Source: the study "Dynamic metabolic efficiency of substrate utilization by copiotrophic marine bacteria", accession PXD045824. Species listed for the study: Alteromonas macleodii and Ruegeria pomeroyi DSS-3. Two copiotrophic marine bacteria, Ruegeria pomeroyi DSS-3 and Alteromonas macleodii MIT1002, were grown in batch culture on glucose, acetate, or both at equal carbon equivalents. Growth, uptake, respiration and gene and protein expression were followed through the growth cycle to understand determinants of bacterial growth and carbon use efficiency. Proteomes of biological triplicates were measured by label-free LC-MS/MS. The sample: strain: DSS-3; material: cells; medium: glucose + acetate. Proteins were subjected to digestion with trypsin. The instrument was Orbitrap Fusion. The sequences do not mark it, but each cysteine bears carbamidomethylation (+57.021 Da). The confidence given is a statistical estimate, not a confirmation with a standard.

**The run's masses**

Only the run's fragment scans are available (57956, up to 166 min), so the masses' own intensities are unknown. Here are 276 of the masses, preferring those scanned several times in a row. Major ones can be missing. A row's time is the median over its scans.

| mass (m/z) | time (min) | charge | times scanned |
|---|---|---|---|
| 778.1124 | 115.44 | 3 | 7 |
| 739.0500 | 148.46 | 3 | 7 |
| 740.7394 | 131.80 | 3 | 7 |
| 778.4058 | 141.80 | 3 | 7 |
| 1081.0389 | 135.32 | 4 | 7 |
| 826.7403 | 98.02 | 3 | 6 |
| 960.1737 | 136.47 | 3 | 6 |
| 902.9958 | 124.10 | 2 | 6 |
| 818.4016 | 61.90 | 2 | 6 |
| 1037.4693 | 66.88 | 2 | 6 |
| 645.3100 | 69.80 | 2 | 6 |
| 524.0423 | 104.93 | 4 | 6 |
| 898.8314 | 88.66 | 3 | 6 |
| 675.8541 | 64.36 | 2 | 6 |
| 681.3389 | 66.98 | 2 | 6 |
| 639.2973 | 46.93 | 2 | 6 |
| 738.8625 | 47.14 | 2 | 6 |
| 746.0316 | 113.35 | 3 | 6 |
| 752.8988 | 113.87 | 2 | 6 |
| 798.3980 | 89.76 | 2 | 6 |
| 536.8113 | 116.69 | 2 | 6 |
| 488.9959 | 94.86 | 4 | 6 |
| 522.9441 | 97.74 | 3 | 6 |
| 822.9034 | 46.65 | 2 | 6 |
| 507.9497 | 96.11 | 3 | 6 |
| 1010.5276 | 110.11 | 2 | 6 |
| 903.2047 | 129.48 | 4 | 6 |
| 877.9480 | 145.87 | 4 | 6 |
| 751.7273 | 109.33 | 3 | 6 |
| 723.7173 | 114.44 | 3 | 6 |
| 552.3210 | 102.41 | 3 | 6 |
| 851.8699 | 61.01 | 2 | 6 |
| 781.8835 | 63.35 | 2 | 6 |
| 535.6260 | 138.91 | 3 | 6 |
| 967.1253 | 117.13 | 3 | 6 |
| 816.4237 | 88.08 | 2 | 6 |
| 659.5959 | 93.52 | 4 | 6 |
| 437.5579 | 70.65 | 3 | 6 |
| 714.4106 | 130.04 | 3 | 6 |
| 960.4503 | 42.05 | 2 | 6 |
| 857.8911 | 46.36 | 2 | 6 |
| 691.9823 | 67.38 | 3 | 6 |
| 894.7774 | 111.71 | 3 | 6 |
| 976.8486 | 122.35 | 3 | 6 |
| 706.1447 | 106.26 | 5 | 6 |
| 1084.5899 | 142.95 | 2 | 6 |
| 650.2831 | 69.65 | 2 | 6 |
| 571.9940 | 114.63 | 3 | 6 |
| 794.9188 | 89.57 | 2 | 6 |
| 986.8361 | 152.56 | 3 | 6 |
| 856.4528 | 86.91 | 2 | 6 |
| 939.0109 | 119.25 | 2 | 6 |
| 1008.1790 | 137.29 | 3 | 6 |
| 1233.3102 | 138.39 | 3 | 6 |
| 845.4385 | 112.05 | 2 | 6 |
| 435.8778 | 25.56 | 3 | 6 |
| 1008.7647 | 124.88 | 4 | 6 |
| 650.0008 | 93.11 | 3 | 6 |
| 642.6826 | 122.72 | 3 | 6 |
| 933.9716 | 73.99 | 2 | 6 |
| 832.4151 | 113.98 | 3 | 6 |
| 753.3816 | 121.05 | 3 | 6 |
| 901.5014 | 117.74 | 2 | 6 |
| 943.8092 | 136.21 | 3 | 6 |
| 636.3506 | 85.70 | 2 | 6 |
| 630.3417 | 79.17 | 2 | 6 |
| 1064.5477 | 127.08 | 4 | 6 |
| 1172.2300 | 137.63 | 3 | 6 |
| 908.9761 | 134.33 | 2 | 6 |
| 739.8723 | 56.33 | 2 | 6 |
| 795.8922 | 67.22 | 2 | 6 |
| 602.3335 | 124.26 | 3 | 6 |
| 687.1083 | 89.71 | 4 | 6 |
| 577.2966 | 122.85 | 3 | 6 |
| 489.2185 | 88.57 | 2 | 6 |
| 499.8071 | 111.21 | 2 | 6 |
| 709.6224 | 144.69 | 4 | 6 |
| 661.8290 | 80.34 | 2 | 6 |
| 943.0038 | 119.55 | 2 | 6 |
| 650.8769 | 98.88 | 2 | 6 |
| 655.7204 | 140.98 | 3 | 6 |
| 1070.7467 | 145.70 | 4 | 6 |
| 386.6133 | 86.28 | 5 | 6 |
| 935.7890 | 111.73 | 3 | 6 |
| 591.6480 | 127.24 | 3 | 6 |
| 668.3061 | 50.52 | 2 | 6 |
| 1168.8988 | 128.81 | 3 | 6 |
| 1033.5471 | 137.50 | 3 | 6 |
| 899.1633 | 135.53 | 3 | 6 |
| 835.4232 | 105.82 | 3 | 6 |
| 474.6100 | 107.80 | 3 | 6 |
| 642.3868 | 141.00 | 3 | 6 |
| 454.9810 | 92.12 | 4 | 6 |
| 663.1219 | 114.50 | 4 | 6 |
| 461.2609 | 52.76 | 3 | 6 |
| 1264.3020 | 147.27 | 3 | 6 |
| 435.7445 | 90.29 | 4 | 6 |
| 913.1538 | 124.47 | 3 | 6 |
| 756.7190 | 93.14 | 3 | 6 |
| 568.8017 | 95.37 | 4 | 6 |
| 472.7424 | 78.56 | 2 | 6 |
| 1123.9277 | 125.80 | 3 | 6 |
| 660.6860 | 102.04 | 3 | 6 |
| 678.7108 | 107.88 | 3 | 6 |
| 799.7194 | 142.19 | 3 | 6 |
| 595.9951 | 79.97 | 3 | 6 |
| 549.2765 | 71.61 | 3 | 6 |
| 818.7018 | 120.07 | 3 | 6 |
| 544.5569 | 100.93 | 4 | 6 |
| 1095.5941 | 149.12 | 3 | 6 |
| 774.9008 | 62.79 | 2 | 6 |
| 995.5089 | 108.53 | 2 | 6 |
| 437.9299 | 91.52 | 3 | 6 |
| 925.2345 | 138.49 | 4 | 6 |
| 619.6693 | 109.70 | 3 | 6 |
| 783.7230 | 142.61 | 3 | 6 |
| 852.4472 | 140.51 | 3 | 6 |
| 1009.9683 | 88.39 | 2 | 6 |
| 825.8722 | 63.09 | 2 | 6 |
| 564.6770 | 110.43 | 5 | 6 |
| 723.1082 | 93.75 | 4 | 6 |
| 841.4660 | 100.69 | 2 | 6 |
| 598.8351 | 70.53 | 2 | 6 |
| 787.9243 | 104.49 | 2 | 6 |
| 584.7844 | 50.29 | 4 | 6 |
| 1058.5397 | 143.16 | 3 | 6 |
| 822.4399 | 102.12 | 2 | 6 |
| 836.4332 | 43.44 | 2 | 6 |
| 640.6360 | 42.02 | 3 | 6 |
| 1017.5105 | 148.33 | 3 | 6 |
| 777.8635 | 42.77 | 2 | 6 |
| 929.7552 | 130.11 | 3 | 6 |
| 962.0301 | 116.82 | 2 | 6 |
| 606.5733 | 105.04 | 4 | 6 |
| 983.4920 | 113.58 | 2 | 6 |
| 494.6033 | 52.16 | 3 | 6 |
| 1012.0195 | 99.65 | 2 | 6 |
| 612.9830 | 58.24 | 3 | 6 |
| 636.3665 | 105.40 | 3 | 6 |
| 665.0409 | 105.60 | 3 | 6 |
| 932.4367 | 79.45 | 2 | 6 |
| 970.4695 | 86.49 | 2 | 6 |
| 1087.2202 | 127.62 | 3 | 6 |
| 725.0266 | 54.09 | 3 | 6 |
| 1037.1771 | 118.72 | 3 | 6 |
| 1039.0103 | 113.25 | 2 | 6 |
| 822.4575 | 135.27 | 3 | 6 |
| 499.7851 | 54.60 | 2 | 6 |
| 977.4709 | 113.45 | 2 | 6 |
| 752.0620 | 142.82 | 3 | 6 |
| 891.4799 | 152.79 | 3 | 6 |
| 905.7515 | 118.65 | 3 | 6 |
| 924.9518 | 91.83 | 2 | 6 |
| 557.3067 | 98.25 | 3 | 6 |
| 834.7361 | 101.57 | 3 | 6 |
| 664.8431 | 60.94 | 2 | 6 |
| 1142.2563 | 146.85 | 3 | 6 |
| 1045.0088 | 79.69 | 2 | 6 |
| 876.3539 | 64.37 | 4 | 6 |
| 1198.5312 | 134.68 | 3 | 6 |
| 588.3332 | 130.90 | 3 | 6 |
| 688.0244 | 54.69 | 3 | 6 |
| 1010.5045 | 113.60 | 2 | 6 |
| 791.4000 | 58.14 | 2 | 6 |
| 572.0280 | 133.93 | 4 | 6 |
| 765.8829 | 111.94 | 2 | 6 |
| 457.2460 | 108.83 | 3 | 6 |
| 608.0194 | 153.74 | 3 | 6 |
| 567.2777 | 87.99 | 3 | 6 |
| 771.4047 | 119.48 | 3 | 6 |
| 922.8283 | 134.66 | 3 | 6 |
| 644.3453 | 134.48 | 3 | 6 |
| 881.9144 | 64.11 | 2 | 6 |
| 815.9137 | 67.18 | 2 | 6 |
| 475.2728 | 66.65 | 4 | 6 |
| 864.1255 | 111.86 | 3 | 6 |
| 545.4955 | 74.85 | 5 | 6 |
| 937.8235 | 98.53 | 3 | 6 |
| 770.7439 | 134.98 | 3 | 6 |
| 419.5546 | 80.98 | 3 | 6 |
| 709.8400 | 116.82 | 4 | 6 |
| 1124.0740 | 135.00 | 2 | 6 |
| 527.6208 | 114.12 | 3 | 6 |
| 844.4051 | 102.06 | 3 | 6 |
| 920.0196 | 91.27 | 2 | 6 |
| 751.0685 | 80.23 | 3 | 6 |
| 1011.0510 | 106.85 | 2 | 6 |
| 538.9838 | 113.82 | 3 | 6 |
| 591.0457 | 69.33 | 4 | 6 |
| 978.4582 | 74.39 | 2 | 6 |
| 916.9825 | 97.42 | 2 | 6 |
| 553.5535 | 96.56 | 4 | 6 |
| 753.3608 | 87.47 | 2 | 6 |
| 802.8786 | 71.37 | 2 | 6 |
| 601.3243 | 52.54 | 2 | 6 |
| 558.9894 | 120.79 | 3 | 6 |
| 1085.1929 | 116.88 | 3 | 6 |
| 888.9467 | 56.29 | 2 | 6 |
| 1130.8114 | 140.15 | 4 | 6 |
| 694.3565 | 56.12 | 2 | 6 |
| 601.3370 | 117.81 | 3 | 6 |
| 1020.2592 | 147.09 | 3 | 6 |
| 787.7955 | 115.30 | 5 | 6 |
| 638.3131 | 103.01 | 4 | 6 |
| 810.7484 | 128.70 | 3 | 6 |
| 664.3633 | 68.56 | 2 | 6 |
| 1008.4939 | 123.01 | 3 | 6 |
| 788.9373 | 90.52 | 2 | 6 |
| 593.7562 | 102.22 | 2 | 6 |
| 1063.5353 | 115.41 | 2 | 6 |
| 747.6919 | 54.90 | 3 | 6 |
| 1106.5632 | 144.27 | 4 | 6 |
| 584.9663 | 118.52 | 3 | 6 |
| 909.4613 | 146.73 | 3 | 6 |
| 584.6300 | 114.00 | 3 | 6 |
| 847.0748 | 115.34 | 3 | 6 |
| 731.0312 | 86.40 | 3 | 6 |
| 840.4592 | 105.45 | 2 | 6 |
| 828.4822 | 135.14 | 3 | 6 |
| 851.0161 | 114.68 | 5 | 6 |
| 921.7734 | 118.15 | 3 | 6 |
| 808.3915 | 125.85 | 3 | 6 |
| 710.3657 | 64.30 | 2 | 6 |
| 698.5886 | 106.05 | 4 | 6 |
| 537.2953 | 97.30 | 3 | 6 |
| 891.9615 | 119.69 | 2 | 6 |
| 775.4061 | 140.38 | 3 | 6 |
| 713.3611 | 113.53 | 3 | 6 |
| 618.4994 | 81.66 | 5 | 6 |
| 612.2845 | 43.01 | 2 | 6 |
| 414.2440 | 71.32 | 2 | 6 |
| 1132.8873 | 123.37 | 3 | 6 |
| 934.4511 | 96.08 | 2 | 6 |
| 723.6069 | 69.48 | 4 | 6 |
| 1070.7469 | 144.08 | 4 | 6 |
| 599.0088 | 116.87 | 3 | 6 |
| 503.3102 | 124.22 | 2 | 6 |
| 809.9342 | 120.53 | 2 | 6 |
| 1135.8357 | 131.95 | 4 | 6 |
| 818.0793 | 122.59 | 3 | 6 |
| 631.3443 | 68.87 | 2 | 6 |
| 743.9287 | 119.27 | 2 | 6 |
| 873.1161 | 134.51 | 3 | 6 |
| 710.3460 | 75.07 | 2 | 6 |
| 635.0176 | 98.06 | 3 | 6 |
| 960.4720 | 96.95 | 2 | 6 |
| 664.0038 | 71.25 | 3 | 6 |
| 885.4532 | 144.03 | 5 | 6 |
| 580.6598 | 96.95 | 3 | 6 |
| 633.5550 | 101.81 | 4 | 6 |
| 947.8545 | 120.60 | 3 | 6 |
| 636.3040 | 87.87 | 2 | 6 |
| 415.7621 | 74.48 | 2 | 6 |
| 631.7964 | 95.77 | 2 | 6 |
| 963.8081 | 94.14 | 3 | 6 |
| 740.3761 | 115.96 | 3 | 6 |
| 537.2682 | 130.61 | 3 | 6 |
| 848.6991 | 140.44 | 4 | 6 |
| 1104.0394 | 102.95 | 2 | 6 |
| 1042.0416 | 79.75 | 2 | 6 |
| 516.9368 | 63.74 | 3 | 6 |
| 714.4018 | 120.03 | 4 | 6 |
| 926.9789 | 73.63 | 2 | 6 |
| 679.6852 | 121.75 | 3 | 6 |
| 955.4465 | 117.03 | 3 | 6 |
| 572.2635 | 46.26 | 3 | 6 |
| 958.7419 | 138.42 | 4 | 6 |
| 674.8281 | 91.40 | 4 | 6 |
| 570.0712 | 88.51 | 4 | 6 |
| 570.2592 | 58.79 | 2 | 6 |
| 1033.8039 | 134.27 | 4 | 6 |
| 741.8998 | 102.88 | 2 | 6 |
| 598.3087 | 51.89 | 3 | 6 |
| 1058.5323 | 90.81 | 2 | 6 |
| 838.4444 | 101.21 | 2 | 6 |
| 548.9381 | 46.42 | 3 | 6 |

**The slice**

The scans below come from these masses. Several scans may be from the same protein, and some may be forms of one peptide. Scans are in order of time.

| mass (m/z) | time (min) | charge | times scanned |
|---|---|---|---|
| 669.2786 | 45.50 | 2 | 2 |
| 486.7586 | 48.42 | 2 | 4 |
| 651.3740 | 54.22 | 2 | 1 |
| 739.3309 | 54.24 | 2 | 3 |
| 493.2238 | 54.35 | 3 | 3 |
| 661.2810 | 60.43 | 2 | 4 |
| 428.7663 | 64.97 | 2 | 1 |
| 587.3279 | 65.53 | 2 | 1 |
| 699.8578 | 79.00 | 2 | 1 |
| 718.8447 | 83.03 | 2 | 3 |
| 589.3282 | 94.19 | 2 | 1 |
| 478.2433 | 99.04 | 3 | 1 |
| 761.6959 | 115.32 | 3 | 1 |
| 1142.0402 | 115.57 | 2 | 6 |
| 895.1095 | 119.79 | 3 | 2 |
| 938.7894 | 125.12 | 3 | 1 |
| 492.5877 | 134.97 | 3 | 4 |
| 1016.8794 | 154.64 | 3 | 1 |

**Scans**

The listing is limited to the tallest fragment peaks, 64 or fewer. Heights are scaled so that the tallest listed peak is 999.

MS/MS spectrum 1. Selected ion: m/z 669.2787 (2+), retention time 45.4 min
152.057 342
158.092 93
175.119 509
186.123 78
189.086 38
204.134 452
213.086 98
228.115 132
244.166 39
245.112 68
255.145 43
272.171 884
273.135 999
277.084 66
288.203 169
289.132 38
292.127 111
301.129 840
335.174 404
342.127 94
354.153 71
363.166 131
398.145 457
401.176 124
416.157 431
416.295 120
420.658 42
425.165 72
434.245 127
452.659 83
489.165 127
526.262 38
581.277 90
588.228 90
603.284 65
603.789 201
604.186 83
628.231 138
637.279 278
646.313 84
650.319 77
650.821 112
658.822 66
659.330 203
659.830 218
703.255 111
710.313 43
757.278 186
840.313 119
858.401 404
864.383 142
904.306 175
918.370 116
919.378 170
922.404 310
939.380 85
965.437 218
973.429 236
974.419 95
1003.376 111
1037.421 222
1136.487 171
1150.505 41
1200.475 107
Annotation: y2 = 204.134, y3 = 335.174, y4 = 434.245, y5 = 581.277, y6 = 710.313, y8 = 922.404, y9 = 1037.421, y10 = 1200.475, b2 = 301.129, b3 = 416.157, b5 = 628.231, b6 = 757.278, b7 = 904.306, b7++ = 452.659, b8 = 1003.376, y2-H2O = 186.123, y8-CH4SO = 858.401, y9-CH4SO = 973.429, y10-CH4SO = 1136.487, b3-H2O = 398.145, b7-CH4SO = 840.313, b8-CH4SO = 939.380, a2 = 273.135, parent-CH4SO++ = 637.279, internal-DP = 213.086, internal-EM[Oxidation] = 277.084, internal-PDE = 342.127, internal-PDEM[Oxidation] = 489.165, internal-PDEM[Oxidation]V = 588.228
Best match: HYDPDEM[Oxidation]VMGK - 99%
Protein: Xylose isomerase (xylA, Q5LV46)

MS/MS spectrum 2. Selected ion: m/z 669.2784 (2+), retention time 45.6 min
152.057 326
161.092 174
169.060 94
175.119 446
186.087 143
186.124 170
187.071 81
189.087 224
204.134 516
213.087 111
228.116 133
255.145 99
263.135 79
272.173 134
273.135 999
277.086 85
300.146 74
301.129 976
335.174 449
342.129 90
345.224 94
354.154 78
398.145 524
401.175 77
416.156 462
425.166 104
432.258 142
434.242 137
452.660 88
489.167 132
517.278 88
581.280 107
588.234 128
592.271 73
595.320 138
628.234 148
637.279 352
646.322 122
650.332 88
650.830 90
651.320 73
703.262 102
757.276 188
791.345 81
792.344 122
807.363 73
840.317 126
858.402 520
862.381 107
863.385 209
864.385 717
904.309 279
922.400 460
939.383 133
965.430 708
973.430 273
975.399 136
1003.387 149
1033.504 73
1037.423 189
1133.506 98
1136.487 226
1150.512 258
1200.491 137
Same precursor as scan 1 and at about the same time. The peaks in common include that scan's b8, y2, y3, y4, y5, y8, y9 and y10.
Annotation: y2 = 204.134, y3 = 335.174, y4 = 434.242, y5 = 581.280, y8 = 922.400, y9 = 1037.423, y10 = 1200.491, b2 = 301.129, b3 = 416.156, b5 = 628.234, b6 = 757.276, b7 = 904.309, b7++ = 452.660, b8 = 1003.387, y2-H2O = 186.124, y5-CH4SO = 517.278, y6-CH4SO = 646.322, y8-CH4SO = 858.402, y9-CH4SO = 973.430, y10-CH4SO = 1136.487, b3-H2O = 398.145, b7-CH4SO = 840.317, b8-CH4SO = 939.383, a2 = 273.135, parent-CH4SO++ = 637.279, internal-DP = 213.087, internal-EM[Oxidation] = 277.086, internal-PDE = 342.129, internal-PDEM[Oxidation] = 489.167, internal-PDEM[Oxidation]V = 588.234
Best match: HYDPDEM[Oxidation]VMGK - 99%
Protein: Xylose isomerase (xylA, Q5LV46)

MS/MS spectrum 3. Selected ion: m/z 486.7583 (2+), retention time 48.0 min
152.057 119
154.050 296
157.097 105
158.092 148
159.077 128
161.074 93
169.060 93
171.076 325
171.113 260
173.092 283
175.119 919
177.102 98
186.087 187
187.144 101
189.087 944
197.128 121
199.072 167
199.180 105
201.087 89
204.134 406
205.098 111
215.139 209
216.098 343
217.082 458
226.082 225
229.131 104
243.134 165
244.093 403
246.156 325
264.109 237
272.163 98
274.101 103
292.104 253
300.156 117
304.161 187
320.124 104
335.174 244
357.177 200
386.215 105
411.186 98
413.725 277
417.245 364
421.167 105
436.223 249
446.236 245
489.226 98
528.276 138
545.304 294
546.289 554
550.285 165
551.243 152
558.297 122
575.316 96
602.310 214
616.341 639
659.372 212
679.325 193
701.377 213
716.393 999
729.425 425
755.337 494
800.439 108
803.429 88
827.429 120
Annotation: y1 = 175.119, y2 = 304.161, y3 = 417.245, y4 = 546.289, y5 = 659.372, y6 = 716.393, y1-NH3 = 158.092, y4-H2O = 528.276, y7-NH3 = 827.429, y7-H2O++ = 413.725, a3 = 229.131, internal-GLE = 300.156
Best match: AGQGLEIER - 99%
Protein: DNA-binding protein, putative (SPO1583, Q5LT31)
Probable second peptide in the scan: SEGFDTMGK/2 at m/z 486.21, with y2 = 204.134, b2 = 217.082, b3 = 274.101, y3 = 335.174, y4 = 436.223, y7 = 755.337

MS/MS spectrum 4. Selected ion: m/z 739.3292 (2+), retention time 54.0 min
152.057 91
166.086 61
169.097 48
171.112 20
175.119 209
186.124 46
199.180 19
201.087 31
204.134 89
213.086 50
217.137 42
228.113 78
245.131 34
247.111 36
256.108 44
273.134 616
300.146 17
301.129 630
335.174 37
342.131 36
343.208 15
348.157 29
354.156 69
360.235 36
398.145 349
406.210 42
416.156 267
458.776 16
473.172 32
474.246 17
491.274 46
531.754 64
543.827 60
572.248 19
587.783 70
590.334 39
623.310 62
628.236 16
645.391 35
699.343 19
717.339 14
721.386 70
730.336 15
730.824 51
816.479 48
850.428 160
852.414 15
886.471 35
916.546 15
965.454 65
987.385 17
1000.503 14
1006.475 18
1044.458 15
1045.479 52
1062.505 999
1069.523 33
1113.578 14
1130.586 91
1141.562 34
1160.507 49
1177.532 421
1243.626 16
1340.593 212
Compared with scan 1, the neutral mass is about 140.10 Da heavier. Recurring here: scan 1's b2, b3 and b5. Moved by the same mass: that scan's y5 to 721.386 (y6 here), y6 to 850.428 (y7 here), y8 to 1062.505 (y9 here), y9 to 1177.532 (y10 here), y10 to 1340.593 (y11 here).
Annotation: y1 = 175.119, y3 = 360.235, y4 = 491.274, y6 = 721.386, y7 = 850.428, y8 = 965.454, y9 = 1062.505, y9++ = 531.754, y10 = 1177.532, y11 = 1340.593, b2 = 301.129, b3 = 416.156, b5 = 628.236, b8 = 987.385, y3-NH3 = 343.208, y4-NH3 = 474.246, y9-NH3 = 1045.479, y10-NH3 = 1160.507, b3-H2O = 398.145, a2 = 273.134, parent-NH3++ = 730.824, internal-GK = 186.124, internal-DP = 213.086, internal-PDE = 342.131, internal-PDEM = 473.172
Best match: HYDPDEMVMGKR - 99%
Protein: Xylose isomerase (xylA, Q5LV46)

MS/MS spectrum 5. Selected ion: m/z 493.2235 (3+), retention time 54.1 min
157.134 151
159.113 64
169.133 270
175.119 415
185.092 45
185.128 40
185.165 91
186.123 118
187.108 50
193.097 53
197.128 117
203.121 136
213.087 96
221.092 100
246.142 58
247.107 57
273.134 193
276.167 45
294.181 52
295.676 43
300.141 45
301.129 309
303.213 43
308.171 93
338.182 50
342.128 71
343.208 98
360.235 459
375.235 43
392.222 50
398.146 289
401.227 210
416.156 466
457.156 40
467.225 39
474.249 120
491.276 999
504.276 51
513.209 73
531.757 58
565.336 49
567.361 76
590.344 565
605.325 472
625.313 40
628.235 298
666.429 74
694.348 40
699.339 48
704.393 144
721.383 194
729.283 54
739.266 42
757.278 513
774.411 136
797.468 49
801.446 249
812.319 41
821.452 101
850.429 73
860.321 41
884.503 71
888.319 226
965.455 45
Same neutral mass as scan 4, in a different charge state and at about the same time. Recurring here: that scan's b5, y1, y3, y4, y6, y7, y8 and y9++.
Annotation: y1 = 175.119, y2 = 303.213, y3 = 360.235, y4 = 491.276, y4++ = 246.142, y5 = 590.344, y5++ = 295.676, y6 = 721.383, y7 = 850.429, y8 = 965.455, y9++ = 531.757, b2 = 301.129, b3 = 416.156, b4 = 513.209, b5 = 628.235, b6 = 757.278, b7 = 888.319, y3-NH3 = 343.208, y4-NH3 = 474.249, b3-H2O = 398.146, b6-H2O = 739.266, a2 = 273.134, a6 = 729.283, a7 = 860.321, internal-DP-CO = 185.092, internal-GK = 186.123, internal-DP = 213.087, internal-PDE = 342.128, internal-DPDE = 457.156
Best match: HYDPDEMVMGKR - 99%
Protein: Xylose isomerase (xylA, Q5LV46)
Probable second peptide in the scan: AIPVTEVTR/2 at m/z 493.29, with b2 = 185.128, y2 = 276.167, y3 = 375.235, y4 = 504.276, y5 = 605.325, y6 = 704.393, y7 = 801.446

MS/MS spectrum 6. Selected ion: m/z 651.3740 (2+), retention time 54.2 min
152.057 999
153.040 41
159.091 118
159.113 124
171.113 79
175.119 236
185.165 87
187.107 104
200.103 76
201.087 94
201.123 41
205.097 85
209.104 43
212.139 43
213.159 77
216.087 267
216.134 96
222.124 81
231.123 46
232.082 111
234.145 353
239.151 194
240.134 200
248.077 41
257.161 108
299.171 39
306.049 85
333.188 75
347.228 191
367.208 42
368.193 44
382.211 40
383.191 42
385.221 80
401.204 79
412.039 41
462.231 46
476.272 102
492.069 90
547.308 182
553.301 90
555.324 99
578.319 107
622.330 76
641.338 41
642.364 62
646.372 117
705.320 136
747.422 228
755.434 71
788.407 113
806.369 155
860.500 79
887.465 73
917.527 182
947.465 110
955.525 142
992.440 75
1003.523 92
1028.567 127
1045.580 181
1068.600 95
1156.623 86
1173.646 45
Annotation: y2 = 234.145, y3 = 347.228, y4 = 476.272, y5 = 547.308, y6 = 646.372, y7 = 747.422, y8 = 860.500, y9 = 917.527, y10 = 1045.580, y11 = 1173.646, b2 = 257.161, b3 = 385.221, b5 = 555.324, b7 = 755.434, b9 = 955.525, b10 = 1068.600, b11++ = 578.319, y2-H2O = 216.134, y10-NH3 = 1028.567, y11-NH3 = 1156.623, b2-H2O = 239.151, b2-NH3 = 240.134, b3-H2O = 367.208, b3-NH3 = 368.193, parent-H2O++ = 642.364, internal-GI = 171.113, internal-AE = 201.087, internal-TV = 201.123, internal-QGI = 299.171, internal-TVAE = 401.204
Best match: KQQGITVAELSK - 99%
Protein: DNA-binding protein, putative (SPO1583, Q5LT31)
Probable second peptide in the scan: TKHPIVATNWTNEEGTR/3 at m/z 652.00, with y1 = 175.119, y3 = 333.188, y4 = 462.231, y6 = 705.320, y8 = 992.440

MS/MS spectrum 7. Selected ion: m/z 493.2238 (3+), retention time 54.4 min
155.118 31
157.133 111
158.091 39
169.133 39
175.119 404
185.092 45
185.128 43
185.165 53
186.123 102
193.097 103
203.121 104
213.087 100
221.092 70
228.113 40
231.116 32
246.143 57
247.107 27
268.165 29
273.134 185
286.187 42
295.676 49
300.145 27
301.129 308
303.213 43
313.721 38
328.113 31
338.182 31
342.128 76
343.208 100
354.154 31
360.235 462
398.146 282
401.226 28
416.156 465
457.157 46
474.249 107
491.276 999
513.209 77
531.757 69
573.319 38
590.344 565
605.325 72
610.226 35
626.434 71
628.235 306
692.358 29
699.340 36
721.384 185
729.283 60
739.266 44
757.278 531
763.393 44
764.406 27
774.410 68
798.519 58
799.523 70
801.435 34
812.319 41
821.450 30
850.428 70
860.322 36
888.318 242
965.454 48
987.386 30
The same precursor as scan 5 and at about the same time. Recurring here: that scan's y4, y4++, y5, y5++, y6, y7, y8 and y9++.
Annotation: y1 = 175.119, y2 = 303.213, y3 = 360.235, y4 = 491.276, y4++ = 246.143, y5 = 590.344, y5++ = 295.676, y6 = 721.384, y7 = 850.428, y8 = 965.454, y9++ = 531.757, b2 = 301.129, b3 = 416.156, b4 = 513.209, b5 = 628.235, b6 = 757.278, b7 = 888.318, b8 = 987.386, y1-NH3 = 158.091, y2-NH3 = 286.187, y3-NH3 = 343.208, y4-NH3 = 474.249, y5-NH3 = 573.319, b3-H2O = 398.146, b5-H2O = 610.226, b6-H2O = 739.266, a2 = 273.134, a6 = 729.283, a7 = 860.322, internal-DP-CO = 185.092, internal-GK = 186.123, internal-MV-CO = 203.121, internal-DP = 213.087, internal-MV = 231.116, internal-DPD = 328.113, internal-PDE = 342.128, internal-DPDE = 457.157
Best match: HYDPDEMVMGKR - 99%
Protein: Xylose isomerase (xylA, Q5LV46)

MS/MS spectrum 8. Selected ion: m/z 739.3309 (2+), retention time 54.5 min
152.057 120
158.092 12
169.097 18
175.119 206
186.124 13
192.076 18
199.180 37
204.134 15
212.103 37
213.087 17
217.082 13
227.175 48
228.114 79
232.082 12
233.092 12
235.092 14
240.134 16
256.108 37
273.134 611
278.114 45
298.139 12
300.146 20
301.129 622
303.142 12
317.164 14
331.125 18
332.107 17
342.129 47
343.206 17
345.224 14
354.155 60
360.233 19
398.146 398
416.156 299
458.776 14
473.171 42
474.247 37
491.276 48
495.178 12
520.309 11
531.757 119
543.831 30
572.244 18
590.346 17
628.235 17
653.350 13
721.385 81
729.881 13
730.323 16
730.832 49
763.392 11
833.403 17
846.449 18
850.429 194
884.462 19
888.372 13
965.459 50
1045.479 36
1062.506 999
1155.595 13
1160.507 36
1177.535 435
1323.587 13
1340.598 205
The same neutral mass as scan 5, at another charge and at about the same time. The peaks in common include scan 5's y1, y3, y4, y5, y6, y7, y8 and y9++.
Annotation: y1 = 175.119, y3 = 360.233, y4 = 491.276, y5 = 590.346, y6 = 721.385, y7 = 850.429, y8 = 965.459, y9 = 1062.506, y9++ = 531.757, y10 = 1177.535, y11 = 1340.598, b2 = 301.129, b3 = 416.156, b5 = 628.235, y1-NH3 = 158.092, y3-NH3 = 343.206, y4-NH3 = 474.247, y7-NH3 = 833.403, y9-NH3 = 1045.479, y10-NH3 = 1160.507, b3-H2O = 398.146, a2 = 273.134, parent-H2O++ = 730.323, internal-GK = 186.124, internal-DP = 213.087, internal-MGK = 317.164, internal-PDE = 342.129, internal-PDEM = 473.171
Best match: HYDPDEMVMGKR - 99%
Protein: Xylose isomerase (xylA, Q5LV46)

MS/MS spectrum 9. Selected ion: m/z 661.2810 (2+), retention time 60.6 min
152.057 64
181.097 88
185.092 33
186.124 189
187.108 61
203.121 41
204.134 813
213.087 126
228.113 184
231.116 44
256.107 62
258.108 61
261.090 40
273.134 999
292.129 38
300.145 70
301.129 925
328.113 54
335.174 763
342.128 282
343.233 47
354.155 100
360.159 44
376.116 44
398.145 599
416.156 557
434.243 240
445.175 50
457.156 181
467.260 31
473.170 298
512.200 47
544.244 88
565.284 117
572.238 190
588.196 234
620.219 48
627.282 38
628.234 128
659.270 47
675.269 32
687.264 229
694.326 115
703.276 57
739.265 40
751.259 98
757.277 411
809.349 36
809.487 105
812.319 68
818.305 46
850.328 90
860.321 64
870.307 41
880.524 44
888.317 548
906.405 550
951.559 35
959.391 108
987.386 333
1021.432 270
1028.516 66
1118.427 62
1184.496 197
Against scan 2, the neutral mass is about 15.99 Da lighter. Shared peaks include that scan's b2, b3, b5, b6, y2, y3 and y4. Moved by the same mass: scan 2's b7 to 888.317, b8 to 987.386, y5 to 565.284, y8 to 906.405, y9 to 1021.432.
Annotation: y2 = 204.134, y3 = 335.174, y4 = 434.243, y5 = 565.284, y6 = 694.326, y7 = 809.349, y8 = 906.405, y9 = 1021.432, y10 = 1184.496, b2 = 301.129, b3 = 416.156, b5 = 628.234, b6 = 757.277, b7 = 888.317, b8 = 987.386, b9 = 1118.427, y2-H2O = 186.124, y2-NH3 = 187.108, b3-H2O = 398.145, b6-H2O = 739.265, b7-H2O = 870.307, a2 = 273.134, a7 = 860.321, a8 = 959.391, internal-DP-CO = 185.092, internal-MV-CO = 203.121, internal-DP = 213.087, internal-MV = 231.116, internal-EM = 261.090, internal-DPD = 328.113, internal-PDE = 342.128, internal-EMV = 360.159, internal-DEM = 376.116, internal-DPDE = 457.156, internal-PDEM = 473.170, internal-PDEMV = 572.238, internal-PDEMVM = 703.276
Best match: HYDPDEMVMGK - 99%
Protein: Xylose isomerase (xylA, Q5LV46)

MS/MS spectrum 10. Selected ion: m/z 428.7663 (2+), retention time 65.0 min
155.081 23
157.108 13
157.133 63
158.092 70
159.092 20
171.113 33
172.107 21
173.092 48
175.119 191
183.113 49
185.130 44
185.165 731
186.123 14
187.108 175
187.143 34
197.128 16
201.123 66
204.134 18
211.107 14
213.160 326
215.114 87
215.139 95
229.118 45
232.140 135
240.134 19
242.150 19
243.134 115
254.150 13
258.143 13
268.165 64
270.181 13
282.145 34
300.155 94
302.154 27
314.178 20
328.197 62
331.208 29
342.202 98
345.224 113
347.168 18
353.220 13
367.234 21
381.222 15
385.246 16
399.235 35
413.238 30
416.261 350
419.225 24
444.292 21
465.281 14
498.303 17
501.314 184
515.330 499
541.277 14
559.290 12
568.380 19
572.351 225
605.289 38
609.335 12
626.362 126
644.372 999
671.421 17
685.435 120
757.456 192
Annotation: y1 = 175.119, y2 = 232.140, y3 = 345.224, y4 = 416.261, y5 = 515.330, y6 = 644.372, y7 = 757.456, b2 = 213.160, b3 = 342.202, y1-H2O = 157.108, y1-NH3 = 158.092, y2-NH3 = 215.114, y3-NH3 = 328.197, y4-NH3 = 399.235, y5-NH3 = 498.303, y6-H2O = 626.362, y6-NH3++ = 314.178, a2 = 185.165, internal-AI-CO = 157.133, internal-VA = 171.113, internal-AI = 185.130, internal-EV-CO = 201.123, internal-EV-H2O = 211.107, internal-LE-CO = 215.139, internal-EV = 229.118, internal-AIG = 242.150, internal-LE = 243.134, internal-EVA-H2O = 282.145, internal-EVA = 300.155, internal-LEVA = 413.238
Best match: VLEVAIGR - 99%
Protein: DNA-binding protein, putative (SPO1583, Q5LT31)

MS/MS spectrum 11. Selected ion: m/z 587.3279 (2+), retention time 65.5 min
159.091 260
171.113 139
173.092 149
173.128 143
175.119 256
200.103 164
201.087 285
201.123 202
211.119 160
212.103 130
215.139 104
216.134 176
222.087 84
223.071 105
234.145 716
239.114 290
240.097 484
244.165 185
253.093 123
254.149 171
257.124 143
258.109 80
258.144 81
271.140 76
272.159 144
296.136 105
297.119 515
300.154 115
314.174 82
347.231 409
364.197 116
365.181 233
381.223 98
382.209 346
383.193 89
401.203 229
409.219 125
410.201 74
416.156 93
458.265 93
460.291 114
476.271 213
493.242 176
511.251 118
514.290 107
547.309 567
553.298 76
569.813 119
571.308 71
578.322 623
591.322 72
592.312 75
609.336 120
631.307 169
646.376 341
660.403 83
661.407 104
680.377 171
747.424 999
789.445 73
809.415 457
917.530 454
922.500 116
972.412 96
Relative to scan 6, the neutral mass is about 128.09 Da lighter. Recurring here: scan 6's y2, y3, y4, y5, y6, y7 and y9. Moved by the same mass: scan 6's b3 to 257.124 (b2 here).
Annotation: y2 = 234.145, y3 = 347.231, y4 = 476.271, y5 = 547.309, y6 = 646.376, y7 = 747.424, y9 = 917.530, b2 = 257.124, y2-H2O = 216.134, y4-H2O = 458.265, y10-H2O++ = 514.290, b2-H2O = 239.114, b2-NH3 = 240.097, b3-H2O = 296.136, b3-NH3 = 297.119, b4-H2O = 409.219, b4-NH3 = 410.201, b5-NH3 = 511.251, b6-H2O = 609.336, b7-H2O = 680.377, b8-H2O = 809.415, b9-H2O = 922.500, parent-H2O++ = 578.322, internal-GI = 171.113, internal-AE-CO = 173.092, internal-TV-CO = 173.128, internal-AE = 201.087, internal-TV = 201.123, internal-IT = 215.139, internal-GIT-H2O = 254.149, internal-GIT = 272.159, internal-VAE = 300.154, internal-TVAE = 401.203
Best match: QQGITVAELSK - 99%
Protein: DNA-binding protein, putative (SPO1583, Q5LT31)

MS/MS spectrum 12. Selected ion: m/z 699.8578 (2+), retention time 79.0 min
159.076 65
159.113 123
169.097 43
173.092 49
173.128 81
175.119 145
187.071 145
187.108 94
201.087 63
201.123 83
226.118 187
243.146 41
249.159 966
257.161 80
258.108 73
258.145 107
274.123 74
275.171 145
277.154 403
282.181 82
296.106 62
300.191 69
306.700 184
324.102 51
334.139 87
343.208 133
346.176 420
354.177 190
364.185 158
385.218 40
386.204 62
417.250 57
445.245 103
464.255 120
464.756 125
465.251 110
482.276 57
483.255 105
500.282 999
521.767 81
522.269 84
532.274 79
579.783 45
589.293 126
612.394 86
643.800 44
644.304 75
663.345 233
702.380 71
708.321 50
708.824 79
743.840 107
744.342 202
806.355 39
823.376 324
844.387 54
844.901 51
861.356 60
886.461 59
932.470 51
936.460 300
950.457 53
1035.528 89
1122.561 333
Annotation: y2 = 275.171, y4 = 500.282, y5 = 663.345, y6 = 823.376, y7 = 936.460, y8 = 1035.528, y9 = 1122.561, b2 = 277.154, b3 = 364.185, y2-H2O = 257.161, y2-NH3 = 258.145, y3-H2O = 385.218, y3-NH3 = 386.204, y4-NH3 = 483.255, y6-NH3 = 806.355, b3-H2O = 346.176, b4-H2O = 445.245, a2 = 249.159, internal-SV-CO = 159.113, internal-SV-H2O = 169.097, internal-LS-CO = 173.128, internal-SV = 187.108, internal-LS = 201.123, internal-PQ = 226.118, internal-IC = 274.123, internal-LSV-H2O = 282.181, internal-CY-CO = 296.106, internal-LSV = 300.191, internal-CY = 324.102, internal-PQQ = 354.177
Best match: YLSVICYPQQK - 99%
Protein: DNA-binding protein, putative (SPO1583, Q5LT31)

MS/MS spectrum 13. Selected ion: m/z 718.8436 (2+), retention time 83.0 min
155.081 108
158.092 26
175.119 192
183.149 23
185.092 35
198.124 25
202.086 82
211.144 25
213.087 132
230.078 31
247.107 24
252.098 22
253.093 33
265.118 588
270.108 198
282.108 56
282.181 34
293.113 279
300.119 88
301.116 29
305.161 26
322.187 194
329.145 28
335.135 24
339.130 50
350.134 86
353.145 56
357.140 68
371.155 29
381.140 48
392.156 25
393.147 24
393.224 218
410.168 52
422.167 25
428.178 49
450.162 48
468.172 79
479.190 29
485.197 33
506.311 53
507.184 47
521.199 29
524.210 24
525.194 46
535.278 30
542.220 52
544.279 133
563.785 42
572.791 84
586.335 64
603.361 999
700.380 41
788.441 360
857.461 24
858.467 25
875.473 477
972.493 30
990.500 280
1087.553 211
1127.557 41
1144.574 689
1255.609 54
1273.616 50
Annotation: y1 = 175.119, y2 = 322.187, y3 = 393.224, y4 = 506.311, y5 = 603.361, y7 = 788.441, y8 = 875.473, y9 = 990.500, y10 = 1087.553, y10++ = 544.279, y11 = 1144.574, y11++ = 572.791, y12 = 1273.616, b2 = 293.113, b3 = 350.134, y1-NH3 = 158.092, y2-NH3 = 305.161, y5-NH3 = 586.335, y6-NH3 = 700.380, y8-H2O = 857.461, y9-H2O = 972.493, y10-H2O++ = 535.278, y11-NH3 = 1127.557, y11-H2O++ = 563.785, y12-H2O = 1255.609, a2 = 265.118, internal-GP = 155.081, internal-PL-CO = 183.149, internal-PD-CO = 185.092, internal-PL = 211.144, internal-PD = 213.087, internal-GPD = 270.108, internal-PDS-H2O = 282.108, internal-PLA = 282.181, internal-PDS = 300.119, internal-GPDS = 357.140, internal-PDSA = 371.155, internal-PDSAN = 485.197, y8-H2O isotope = 858.467
Best match: YEGPDSANPLAFR - 99%
Protein: Xylose isomerase (xylA, Q5LV46)

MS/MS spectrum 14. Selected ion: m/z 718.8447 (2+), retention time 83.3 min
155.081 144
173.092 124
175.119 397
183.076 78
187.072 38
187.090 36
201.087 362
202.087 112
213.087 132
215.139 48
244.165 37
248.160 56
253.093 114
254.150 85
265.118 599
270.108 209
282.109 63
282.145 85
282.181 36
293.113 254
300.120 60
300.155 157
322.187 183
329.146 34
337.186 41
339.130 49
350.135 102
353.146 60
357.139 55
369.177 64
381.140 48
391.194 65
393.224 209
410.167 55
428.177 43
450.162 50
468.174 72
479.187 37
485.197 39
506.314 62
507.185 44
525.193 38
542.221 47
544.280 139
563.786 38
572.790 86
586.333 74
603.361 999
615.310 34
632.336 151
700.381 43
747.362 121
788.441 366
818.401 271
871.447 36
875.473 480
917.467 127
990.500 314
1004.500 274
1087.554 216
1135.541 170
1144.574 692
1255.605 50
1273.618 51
The same precursor as scan 13 and at about the same time. Recurring here: that scan's y7, y8, y9, y10, y10++, y11, y11++ and y12.
Annotation: y1 = 175.119, y2 = 322.187, y3 = 393.224, y5 = 603.361, y7 = 788.441, y8 = 875.473, y9 = 990.500, y10 = 1087.554, y10++ = 544.280, y11 = 1144.574, y11++ = 572.790, y12 = 1273.618, b2 = 293.113, b3 = 350.135, y5-NH3 = 586.333, y6-NH3 = 700.381, y11-H2O++ = 563.786, y12-H2O = 1255.605, a2 = 265.118, internal-GP = 155.081, internal-EG = 187.072, internal-PD = 213.087, internal-GPD = 270.108, internal-PDS-H2O = 282.109, internal-PLA = 282.181, internal-PDS = 300.120, internal-GPDS = 357.139, internal-PDSAN = 485.197
Best match: YEGPDSANPLAFR - 99%
Protein: Xylose isomerase (xylA, Q5LV46)
Probable second peptide in the scan: EAVMSVADQITDR/2 at m/z 717.85, with b2 = 201.087, b3 = 300.155, y3 = 391.194, y5 = 632.336, y6 = 747.362, y7 = 818.401, y8 = 917.467, y9 = 1004.500, y10 = 1135.541

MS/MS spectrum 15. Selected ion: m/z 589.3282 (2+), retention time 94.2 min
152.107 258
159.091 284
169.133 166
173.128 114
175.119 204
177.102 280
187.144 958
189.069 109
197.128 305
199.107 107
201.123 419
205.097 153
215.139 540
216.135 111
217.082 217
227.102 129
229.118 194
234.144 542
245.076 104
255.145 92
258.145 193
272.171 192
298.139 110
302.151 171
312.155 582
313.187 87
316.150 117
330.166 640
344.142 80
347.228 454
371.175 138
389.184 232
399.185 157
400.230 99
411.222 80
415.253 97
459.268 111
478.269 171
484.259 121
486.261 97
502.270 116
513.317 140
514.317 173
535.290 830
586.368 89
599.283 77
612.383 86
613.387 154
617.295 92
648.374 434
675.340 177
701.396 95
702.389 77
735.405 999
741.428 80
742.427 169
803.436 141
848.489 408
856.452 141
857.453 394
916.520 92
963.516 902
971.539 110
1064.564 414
Annotation: y2 = 234.144, y3 = 347.228, y4 = 478.269, y5 = 535.290, y6 = 648.374, y7 = 735.405, y8 = 848.489, y9 = 963.516, y10 = 1064.564, b2 = 215.139, b3 = 330.166, y2-H2O = 216.135, b2-H2O = 197.128, b3-H2O = 312.155, a2 = 187.144, internal-LS-CO = 173.128, internal-GM = 189.069, internal-LS = 201.123, internal-TD = 217.082, internal-DL = 229.118, internal-SIG = 258.145, internal-DLS-H2O = 298.139, internal-IGM = 302.151, internal-DLS = 316.150, internal-SIGM = 389.184
Best match: LTDLSIGMLSK - 99%
Protein: DNA-binding protein, putative (SPO1583, Q5LT31)
Probable second peptide in the scan: AVPEVDELLKTDGNIR/3 at m/z 590.32, with y1 = 175.119, y4 = 459.268, y6 = 675.340, y7 = 803.436, y8 = 916.520

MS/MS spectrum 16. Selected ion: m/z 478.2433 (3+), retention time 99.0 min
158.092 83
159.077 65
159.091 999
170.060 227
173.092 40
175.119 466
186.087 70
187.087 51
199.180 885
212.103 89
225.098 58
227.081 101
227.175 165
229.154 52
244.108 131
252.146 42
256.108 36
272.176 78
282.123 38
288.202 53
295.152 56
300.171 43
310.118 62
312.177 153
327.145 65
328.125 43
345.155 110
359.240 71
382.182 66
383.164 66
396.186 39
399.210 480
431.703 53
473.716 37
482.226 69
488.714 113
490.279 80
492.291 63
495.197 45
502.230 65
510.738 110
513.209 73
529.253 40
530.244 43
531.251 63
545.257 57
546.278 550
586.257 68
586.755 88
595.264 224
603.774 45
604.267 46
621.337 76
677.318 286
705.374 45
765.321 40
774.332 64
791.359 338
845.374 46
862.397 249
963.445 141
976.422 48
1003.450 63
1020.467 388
Annotation: y1 = 175.119, y2 = 312.177, y3 = 399.210, y4 = 546.278, y5 = 677.318, y6 = 791.359, y6++ = 396.186, y7 = 862.397, y7++ = 431.703, y8 = 963.445, y8++ = 482.226, y9 = 1020.467, y9++ = 510.738, y10++ = 603.774, b2 = 227.175, y1-NH3 = 158.092, y2-NH3 = 295.152, y3-NH3 = 382.182, y4-NH3 = 529.253, y6-NH3 = 774.332, y7-NH3 = 845.374, y8-NH3++ = 473.716, y10-NH3++ = 595.264, a2 = 199.180, internal-GT = 159.077, internal-TA = 173.092, internal-AN = 186.087, internal-SH = 225.098, internal-WG = 244.108, internal-LW-CO = 272.176, internal-LW = 300.171, internal-WGT-H2O = 327.145, internal-WGT = 345.155, immonium W = 159.091
Best match: LLWGTANMFSHR - 99%
Protein: Xylose isomerase (xylA, Q5LV46)
Probable second peptide in the scan: HGPDRSDPGGLLSQMLAR/4 at m/z 477.49, with y3 = 359.240, y4 = 490.279, y6 = 705.374, b7 = 765.321, b10 = 976.422

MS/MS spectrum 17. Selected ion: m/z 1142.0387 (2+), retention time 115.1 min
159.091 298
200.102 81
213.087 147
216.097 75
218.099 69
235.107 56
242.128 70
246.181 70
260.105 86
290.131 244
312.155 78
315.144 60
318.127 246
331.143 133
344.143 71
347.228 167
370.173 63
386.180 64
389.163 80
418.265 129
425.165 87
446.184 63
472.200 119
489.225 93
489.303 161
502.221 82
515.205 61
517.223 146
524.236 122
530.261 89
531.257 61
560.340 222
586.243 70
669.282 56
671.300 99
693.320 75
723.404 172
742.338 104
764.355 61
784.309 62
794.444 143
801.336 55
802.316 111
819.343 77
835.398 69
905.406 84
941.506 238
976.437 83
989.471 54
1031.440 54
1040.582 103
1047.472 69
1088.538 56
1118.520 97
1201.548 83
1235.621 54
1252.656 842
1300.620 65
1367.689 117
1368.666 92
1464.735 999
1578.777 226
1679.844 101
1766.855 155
Annotation: y2 = 246.181, y3 = 347.228, y4 = 418.265, y5 = 489.303, y6 = 560.340, y7 = 723.404, y8 = 794.444, y9 = 941.506, y10 = 1040.582, y12 = 1252.656, y13 = 1367.689, y14 = 1464.735, y15 = 1578.777, y17 = 1766.855, b2 = 318.127, b3 = 389.163, b4 = 446.184, b5 = 517.223, b8 = 819.343, y12-NH3 = 1235.621, b6-H2O = 586.243, b8-H2O = 801.336, b8-NH3 = 802.316, a2 = 290.131, a5 = 489.225, internal-AGA = 200.102, internal-PD = 213.087, internal-TN = 216.097, internal-AY = 235.107, internal-MAG = 260.105, internal-PDV = 312.155, internal-MAGA = 331.143, internal-PDPD = 425.165, internal-PDPDV = 524.236, internal-PDVFA = 530.261, internal-PDPDVF = 671.300, internal-PDVFAY = 693.320, immonium W = 159.091
Best match: WMAGASTNPDPDVFAYAAATVK - 99%
Protein: Xylose isomerase (xylA, Q5LV46)

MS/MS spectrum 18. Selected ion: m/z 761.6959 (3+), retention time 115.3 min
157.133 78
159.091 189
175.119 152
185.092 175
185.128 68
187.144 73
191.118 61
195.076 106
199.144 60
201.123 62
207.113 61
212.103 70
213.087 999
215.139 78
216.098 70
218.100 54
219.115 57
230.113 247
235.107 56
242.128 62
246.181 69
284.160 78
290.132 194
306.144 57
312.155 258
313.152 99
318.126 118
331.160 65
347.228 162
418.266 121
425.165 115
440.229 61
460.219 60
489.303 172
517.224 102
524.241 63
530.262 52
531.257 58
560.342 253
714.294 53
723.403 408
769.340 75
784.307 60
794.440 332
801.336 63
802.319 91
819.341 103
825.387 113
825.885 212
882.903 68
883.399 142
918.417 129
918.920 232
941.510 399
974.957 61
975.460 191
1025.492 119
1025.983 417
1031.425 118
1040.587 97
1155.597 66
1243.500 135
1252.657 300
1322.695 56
The same neutral mass as scan 17, in a different charge state and at about the same time. Recurring here: scan 17's y4, y5, y6, y7, y8, y9, y10 and y12.
Annotation: y2 = 246.181, y3 = 347.228, y4 = 418.266, y5 = 489.303, y6 = 560.342, y7 = 723.403, y8 = 794.440, y9 = 941.510, y10 = 1040.587, y11 = 1155.597, y12 = 1252.657, b2 = 318.126, b5 = 517.224, b8 = 819.341, b10 = 1031.425, b12 = 1243.500, y4-NH3++ = 201.123, y20-NH3++ = 974.957, b8-H2O = 801.336, b8-NH3 = 802.319, a2 = 290.132, internal-PD-CO = 185.092, internal-FA-CO = 191.118, internal-AY-CO = 207.113, internal-NP = 212.103, internal-PD = 213.087, internal-TN = 216.098, internal-FA = 219.115, internal-AY = 235.107, internal-AYA = 306.144, internal-PDV = 312.155, internal-TNP = 313.152, internal-PDPD = 425.165, internal-PDVFA = 530.262, immonium W = 159.091
Best match: WMAGASTNPDPDVFAYAAATVK - 99%
Protein: Xylose isomerase (xylA, Q5LV46)

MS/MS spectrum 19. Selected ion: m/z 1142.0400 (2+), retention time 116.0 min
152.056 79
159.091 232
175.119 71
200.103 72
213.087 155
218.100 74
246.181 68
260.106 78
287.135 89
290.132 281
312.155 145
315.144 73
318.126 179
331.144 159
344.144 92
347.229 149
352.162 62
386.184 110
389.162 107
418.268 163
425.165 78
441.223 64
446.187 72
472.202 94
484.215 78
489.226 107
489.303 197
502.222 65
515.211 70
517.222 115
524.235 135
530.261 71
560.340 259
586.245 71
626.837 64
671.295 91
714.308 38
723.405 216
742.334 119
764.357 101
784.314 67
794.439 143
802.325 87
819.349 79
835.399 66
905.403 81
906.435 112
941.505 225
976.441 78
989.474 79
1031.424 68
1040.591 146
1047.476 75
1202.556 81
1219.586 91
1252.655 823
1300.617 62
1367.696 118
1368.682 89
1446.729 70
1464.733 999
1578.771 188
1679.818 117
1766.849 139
Same neutral mass as scan 18, in a different charge state. Recurring here: that scan's y4, y5, y6, y7, y8, y9, y10 and y12.
Annotation: y2 = 246.181, y3 = 347.229, y4 = 418.268, y5 = 489.303, y6 = 560.340, y7 = 723.405, y8 = 794.439, y9 = 941.505, y10 = 1040.591, y12 = 1252.655, y12++ = 626.837, y13 = 1367.696, y14 = 1464.733, y15 = 1578.771, y16 = 1679.818, y17 = 1766.849, b2 = 318.126, b3 = 389.162, b4 = 446.187, b5 = 517.222, b8 = 819.349, b10 = 1031.424, y14-H2O = 1446.729, b6-H2O = 586.245, b8-NH3 = 802.325, a2 = 290.132, a5 = 489.226, internal-AGA = 200.103, internal-PD = 213.087, internal-MAG = 260.106, internal-AGAS = 287.135, internal-PDV = 312.155, internal-MAGA = 331.144, internal-PDPD = 425.165, internal-PDPDV = 524.235, internal-PDVFA = 530.261, immonium W = 159.091
Best match: WMAGASTNPDPDVFAYAAATVK - 99%
Protein: Xylose isomerase (xylA, Q5LV46)

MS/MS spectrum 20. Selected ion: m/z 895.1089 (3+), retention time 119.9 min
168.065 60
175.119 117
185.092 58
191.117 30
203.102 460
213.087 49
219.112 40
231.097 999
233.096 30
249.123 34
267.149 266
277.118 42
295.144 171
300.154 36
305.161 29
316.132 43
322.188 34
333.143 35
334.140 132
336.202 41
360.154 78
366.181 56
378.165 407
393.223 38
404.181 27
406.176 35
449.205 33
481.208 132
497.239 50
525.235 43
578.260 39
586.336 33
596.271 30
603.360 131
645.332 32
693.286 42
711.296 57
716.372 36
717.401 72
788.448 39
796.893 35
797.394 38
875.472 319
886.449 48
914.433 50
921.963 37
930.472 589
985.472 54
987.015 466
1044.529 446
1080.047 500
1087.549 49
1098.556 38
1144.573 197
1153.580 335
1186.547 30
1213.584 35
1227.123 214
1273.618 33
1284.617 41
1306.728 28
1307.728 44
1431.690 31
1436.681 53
Relative to scan 14, this peptide measures about 1246.63 Da heavier. The peaks in common include scan 14's y1, y2, y3, y5, y8, y10, y11 and y12.
Annotation: y1 = 175.119, y2 = 322.188, y3 = 393.223, y5 = 603.360, y6 = 717.401, y8 = 875.472, y10 = 1087.549, y11 = 1144.573, y12 = 1273.618, y13 = 1436.681, y14++ = 796.893, y17++ = 930.472, y18++ = 987.015, y19++ = 1044.529, y20++ = 1080.047, y21++ = 1153.580, y22++ = 1227.123, b2 = 231.097, b3 = 378.165, b4 = 525.235, b5 = 596.271, b6 = 711.296, y2-NH3 = 305.161, y5-NH3 = 586.336, y17-NH3++ = 921.963, b2-H2O = 213.087, b3-H2O = 360.154, b5-H2O = 578.260, b6-H2O = 693.286, a2 = 203.102, a4 = 497.239, internal-FA-CO = 191.117, internal-FA = 219.112, internal-EF-CO = 249.123, internal-FF-CO = 267.149, internal-EF = 277.118, internal-FF = 295.144, internal-ADI = 300.154, internal-FAD = 334.140, internal-FFA = 366.181, internal-FFAD = 481.208, internal-PVRYE = 645.332, y14++ isotope = 797.394
Best match: TEFFADIAPVRYEGPDSANPLAFR - 99%
Protein: Xylose isomerase (xylA, Q5LV46)

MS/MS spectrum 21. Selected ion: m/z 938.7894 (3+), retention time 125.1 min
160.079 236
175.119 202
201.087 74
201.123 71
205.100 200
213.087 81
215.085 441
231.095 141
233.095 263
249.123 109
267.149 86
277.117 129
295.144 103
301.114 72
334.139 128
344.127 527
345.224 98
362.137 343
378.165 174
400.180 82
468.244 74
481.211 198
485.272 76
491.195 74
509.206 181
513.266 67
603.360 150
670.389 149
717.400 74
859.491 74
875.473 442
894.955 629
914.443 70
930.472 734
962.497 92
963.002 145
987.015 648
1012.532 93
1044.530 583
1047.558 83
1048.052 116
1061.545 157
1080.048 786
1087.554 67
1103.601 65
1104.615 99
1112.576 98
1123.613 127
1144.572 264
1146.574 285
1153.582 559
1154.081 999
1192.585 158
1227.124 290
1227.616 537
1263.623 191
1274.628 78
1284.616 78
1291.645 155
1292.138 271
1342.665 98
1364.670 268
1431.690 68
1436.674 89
Against scan 20, this peptide measures about 131.04 Da heavier. The peaks in common include that scan's y11, y13, y17++, y18++, y19++, y20++, y21++ and y22++. Moved by the same mass: that scan's b2 to 362.137 (b3 here), b3 to 509.206 (b4 here).
Annotation: y1 = 175.119, y5 = 603.360, y6 = 717.400, y8 = 875.473, y10 = 1087.554, y11 = 1144.572, y13 = 1436.674, y16++ = 894.955, y17++ = 930.472, y18++ = 987.015, y19++ = 1044.530, y20++ = 1080.048, y21++ = 1153.582, y22++ = 1227.124, y23++ = 1291.645, b2 = 233.095, b3 = 362.137, b4 = 509.206, b2-H2O = 215.085, b3-H2O = 344.127, b4-H2O = 491.195, a2 = 205.100, a3 = 334.139, a4 = 481.211, internal-PD = 213.087, internal-EF-CO = 249.123, internal-FF-CO = 267.149, internal-EF = 277.117, internal-FF = 295.144, internal-TEF = 378.165, y21++ isotope = 1154.081, y22++ isotope = 1227.616, y23++ isotope = 1292.138
Best match: MTEFFADIAPVRYEGPDSANPLAFR - 99%
Protein: Xylose isomerase (xylA, Q5LV46)

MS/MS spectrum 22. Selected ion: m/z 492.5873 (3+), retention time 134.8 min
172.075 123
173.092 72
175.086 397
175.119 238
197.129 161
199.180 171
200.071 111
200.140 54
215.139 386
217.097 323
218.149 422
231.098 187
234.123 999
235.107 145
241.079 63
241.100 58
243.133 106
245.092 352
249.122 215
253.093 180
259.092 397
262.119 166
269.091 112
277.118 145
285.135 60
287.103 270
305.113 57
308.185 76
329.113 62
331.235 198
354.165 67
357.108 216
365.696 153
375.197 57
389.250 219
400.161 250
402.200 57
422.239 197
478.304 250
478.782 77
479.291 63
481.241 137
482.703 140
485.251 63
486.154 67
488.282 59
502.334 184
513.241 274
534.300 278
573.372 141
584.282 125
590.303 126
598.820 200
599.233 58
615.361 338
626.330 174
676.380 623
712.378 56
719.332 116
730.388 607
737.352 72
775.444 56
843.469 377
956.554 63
Annotation: y2 = 218.149, y3 = 331.235, y4 = 478.304, y5 = 615.361, y5++ = 308.185, y6 = 730.388, y6++ = 365.696, y7 = 843.469, y7++ = 422.239, y8 = 956.554, y8++ = 478.782, b2 = 262.119, y2-H2O = 200.140, y6-H2O = 712.378, y9-H2O++ = 534.300, y10-H2O++ = 598.820, b2-NH3 = 245.092, a2 = 234.123, internal-DHF = 400.161
Best match: NFEEIIDHFLAK - 99%
Protein: Xylose isomerase (xylA, Q5LV46)

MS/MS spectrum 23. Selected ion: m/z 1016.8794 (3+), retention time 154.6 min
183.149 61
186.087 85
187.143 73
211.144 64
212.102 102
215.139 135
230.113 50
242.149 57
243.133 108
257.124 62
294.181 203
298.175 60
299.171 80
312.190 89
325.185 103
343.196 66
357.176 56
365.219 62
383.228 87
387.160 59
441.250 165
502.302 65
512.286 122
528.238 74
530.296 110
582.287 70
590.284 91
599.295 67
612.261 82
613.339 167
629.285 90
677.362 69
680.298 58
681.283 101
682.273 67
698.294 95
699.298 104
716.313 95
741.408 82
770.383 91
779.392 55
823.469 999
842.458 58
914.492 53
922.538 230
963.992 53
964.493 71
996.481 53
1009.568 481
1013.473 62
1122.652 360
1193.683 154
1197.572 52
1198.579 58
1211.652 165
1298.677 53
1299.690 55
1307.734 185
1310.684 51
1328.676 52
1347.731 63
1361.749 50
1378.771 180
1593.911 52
Annotation: y2 = 294.181, y3 = 441.250, y4 = 512.286, y5 = 613.339, y7 = 823.469, y8 = 922.538, y9 = 1009.568, y10 = 1122.652, y11 = 1193.683, y12 = 1307.734, y13 = 1378.771, b2 = 243.133, b3 = 357.176, b5 = 528.238, b6 = 629.285, b7 = 716.313, b10 = 1013.473, b13 = 1328.676, y13-NH3 = 1361.749, b6-NH3 = 612.261, b7-NH3 = 699.298, b12-H2O = 1197.572, a2 = 215.139, internal-PL-CO = 183.149, internal-AN = 186.087, internal-PL = 211.144, internal-QT-H2O = 212.102, internal-QT = 230.113, internal-LQ = 242.149, internal-ANA = 257.124, internal-PSL = 298.175, internal-LAN = 299.171, internal-PLT = 312.190, internal-TLQ-H2O = 325.185, internal-TLQ = 343.196, internal-PLTA = 383.228, internal-NGNT = 387.160, internal-PLTAF = 530.296, internal-PLTAFF = 677.362, b12-H2O isotope = 1198.579
Best match: IENGNTSPSLTTLQTLANALSVPLTAFFK - 99%
Protein: DNA-binding protein, putative (SPO1583, Q5LT31)

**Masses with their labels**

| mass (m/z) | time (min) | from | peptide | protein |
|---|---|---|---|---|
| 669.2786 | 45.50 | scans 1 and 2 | HYDPDEM[Oxidation]VMGK | xylA |
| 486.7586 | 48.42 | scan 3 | AGQGLEIER | DNA-binding protein, putative (Q5LT31) |
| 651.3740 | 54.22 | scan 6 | KQQGITVAELSK | DNA-binding protein, putative (Q5LT31) |
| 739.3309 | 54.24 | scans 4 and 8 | HYDPDEMVMGKR | xylA |
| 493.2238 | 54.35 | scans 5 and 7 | HYDPDEMVMGKR | xylA |
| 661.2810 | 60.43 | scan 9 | HYDPDEMVMGK | xylA |
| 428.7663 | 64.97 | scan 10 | VLEVAIGR | DNA-binding protein, putative (Q5LT31) |
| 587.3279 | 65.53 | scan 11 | QQGITVAELSK | DNA-binding protein, putative (Q5LT31) |
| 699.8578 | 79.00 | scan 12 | YLSVICYPQQK | DNA-binding protein, putative (Q5LT31) |
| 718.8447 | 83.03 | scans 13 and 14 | YEGPDSANPLAFR | xylA |
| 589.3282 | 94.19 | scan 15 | LTDLSIGMLSK | DNA-binding protein, putative (Q5LT31) |
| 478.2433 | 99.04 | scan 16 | LLWGTANMFSHR | xylA |
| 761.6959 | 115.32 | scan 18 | WMAGASTNPDPDVFAYAAATVK | xylA |
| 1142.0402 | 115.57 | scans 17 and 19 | WMAGASTNPDPDVFAYAAATVK | xylA |
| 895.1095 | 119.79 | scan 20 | TEFFADIAPVRYEGPDSANPLAFR | xylA |
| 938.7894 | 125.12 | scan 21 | MTEFFADIAPVRYEGPDSANPLAFR | xylA |
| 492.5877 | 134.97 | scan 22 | NFEEIIDHFLAK | xylA |
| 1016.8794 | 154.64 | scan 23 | IENGNTSPSLTTLQTLANALSVPLTAFFK | DNA-binding protein, putative (Q5LT31) |

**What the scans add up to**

- Scans 1, 2, 4, 5, 7, 8, 9, 13, 14, 16, 17, 18, 19, 20, 21 and 22: 8 peptides of Xylose isomerase (xylA, Q5LV46). These scans cover residues 1-37, 117-128, 136-147 and 149-170 of its 434 residues.
- Scans 3, 6, 10, 11, 12, 15 and 23: 7 peptides of DNA-binding protein, putative (SPO1583, Q5LT31). These scans cover residues 26-33, 40-91, 104-112 and 205-215 of its 217 residues.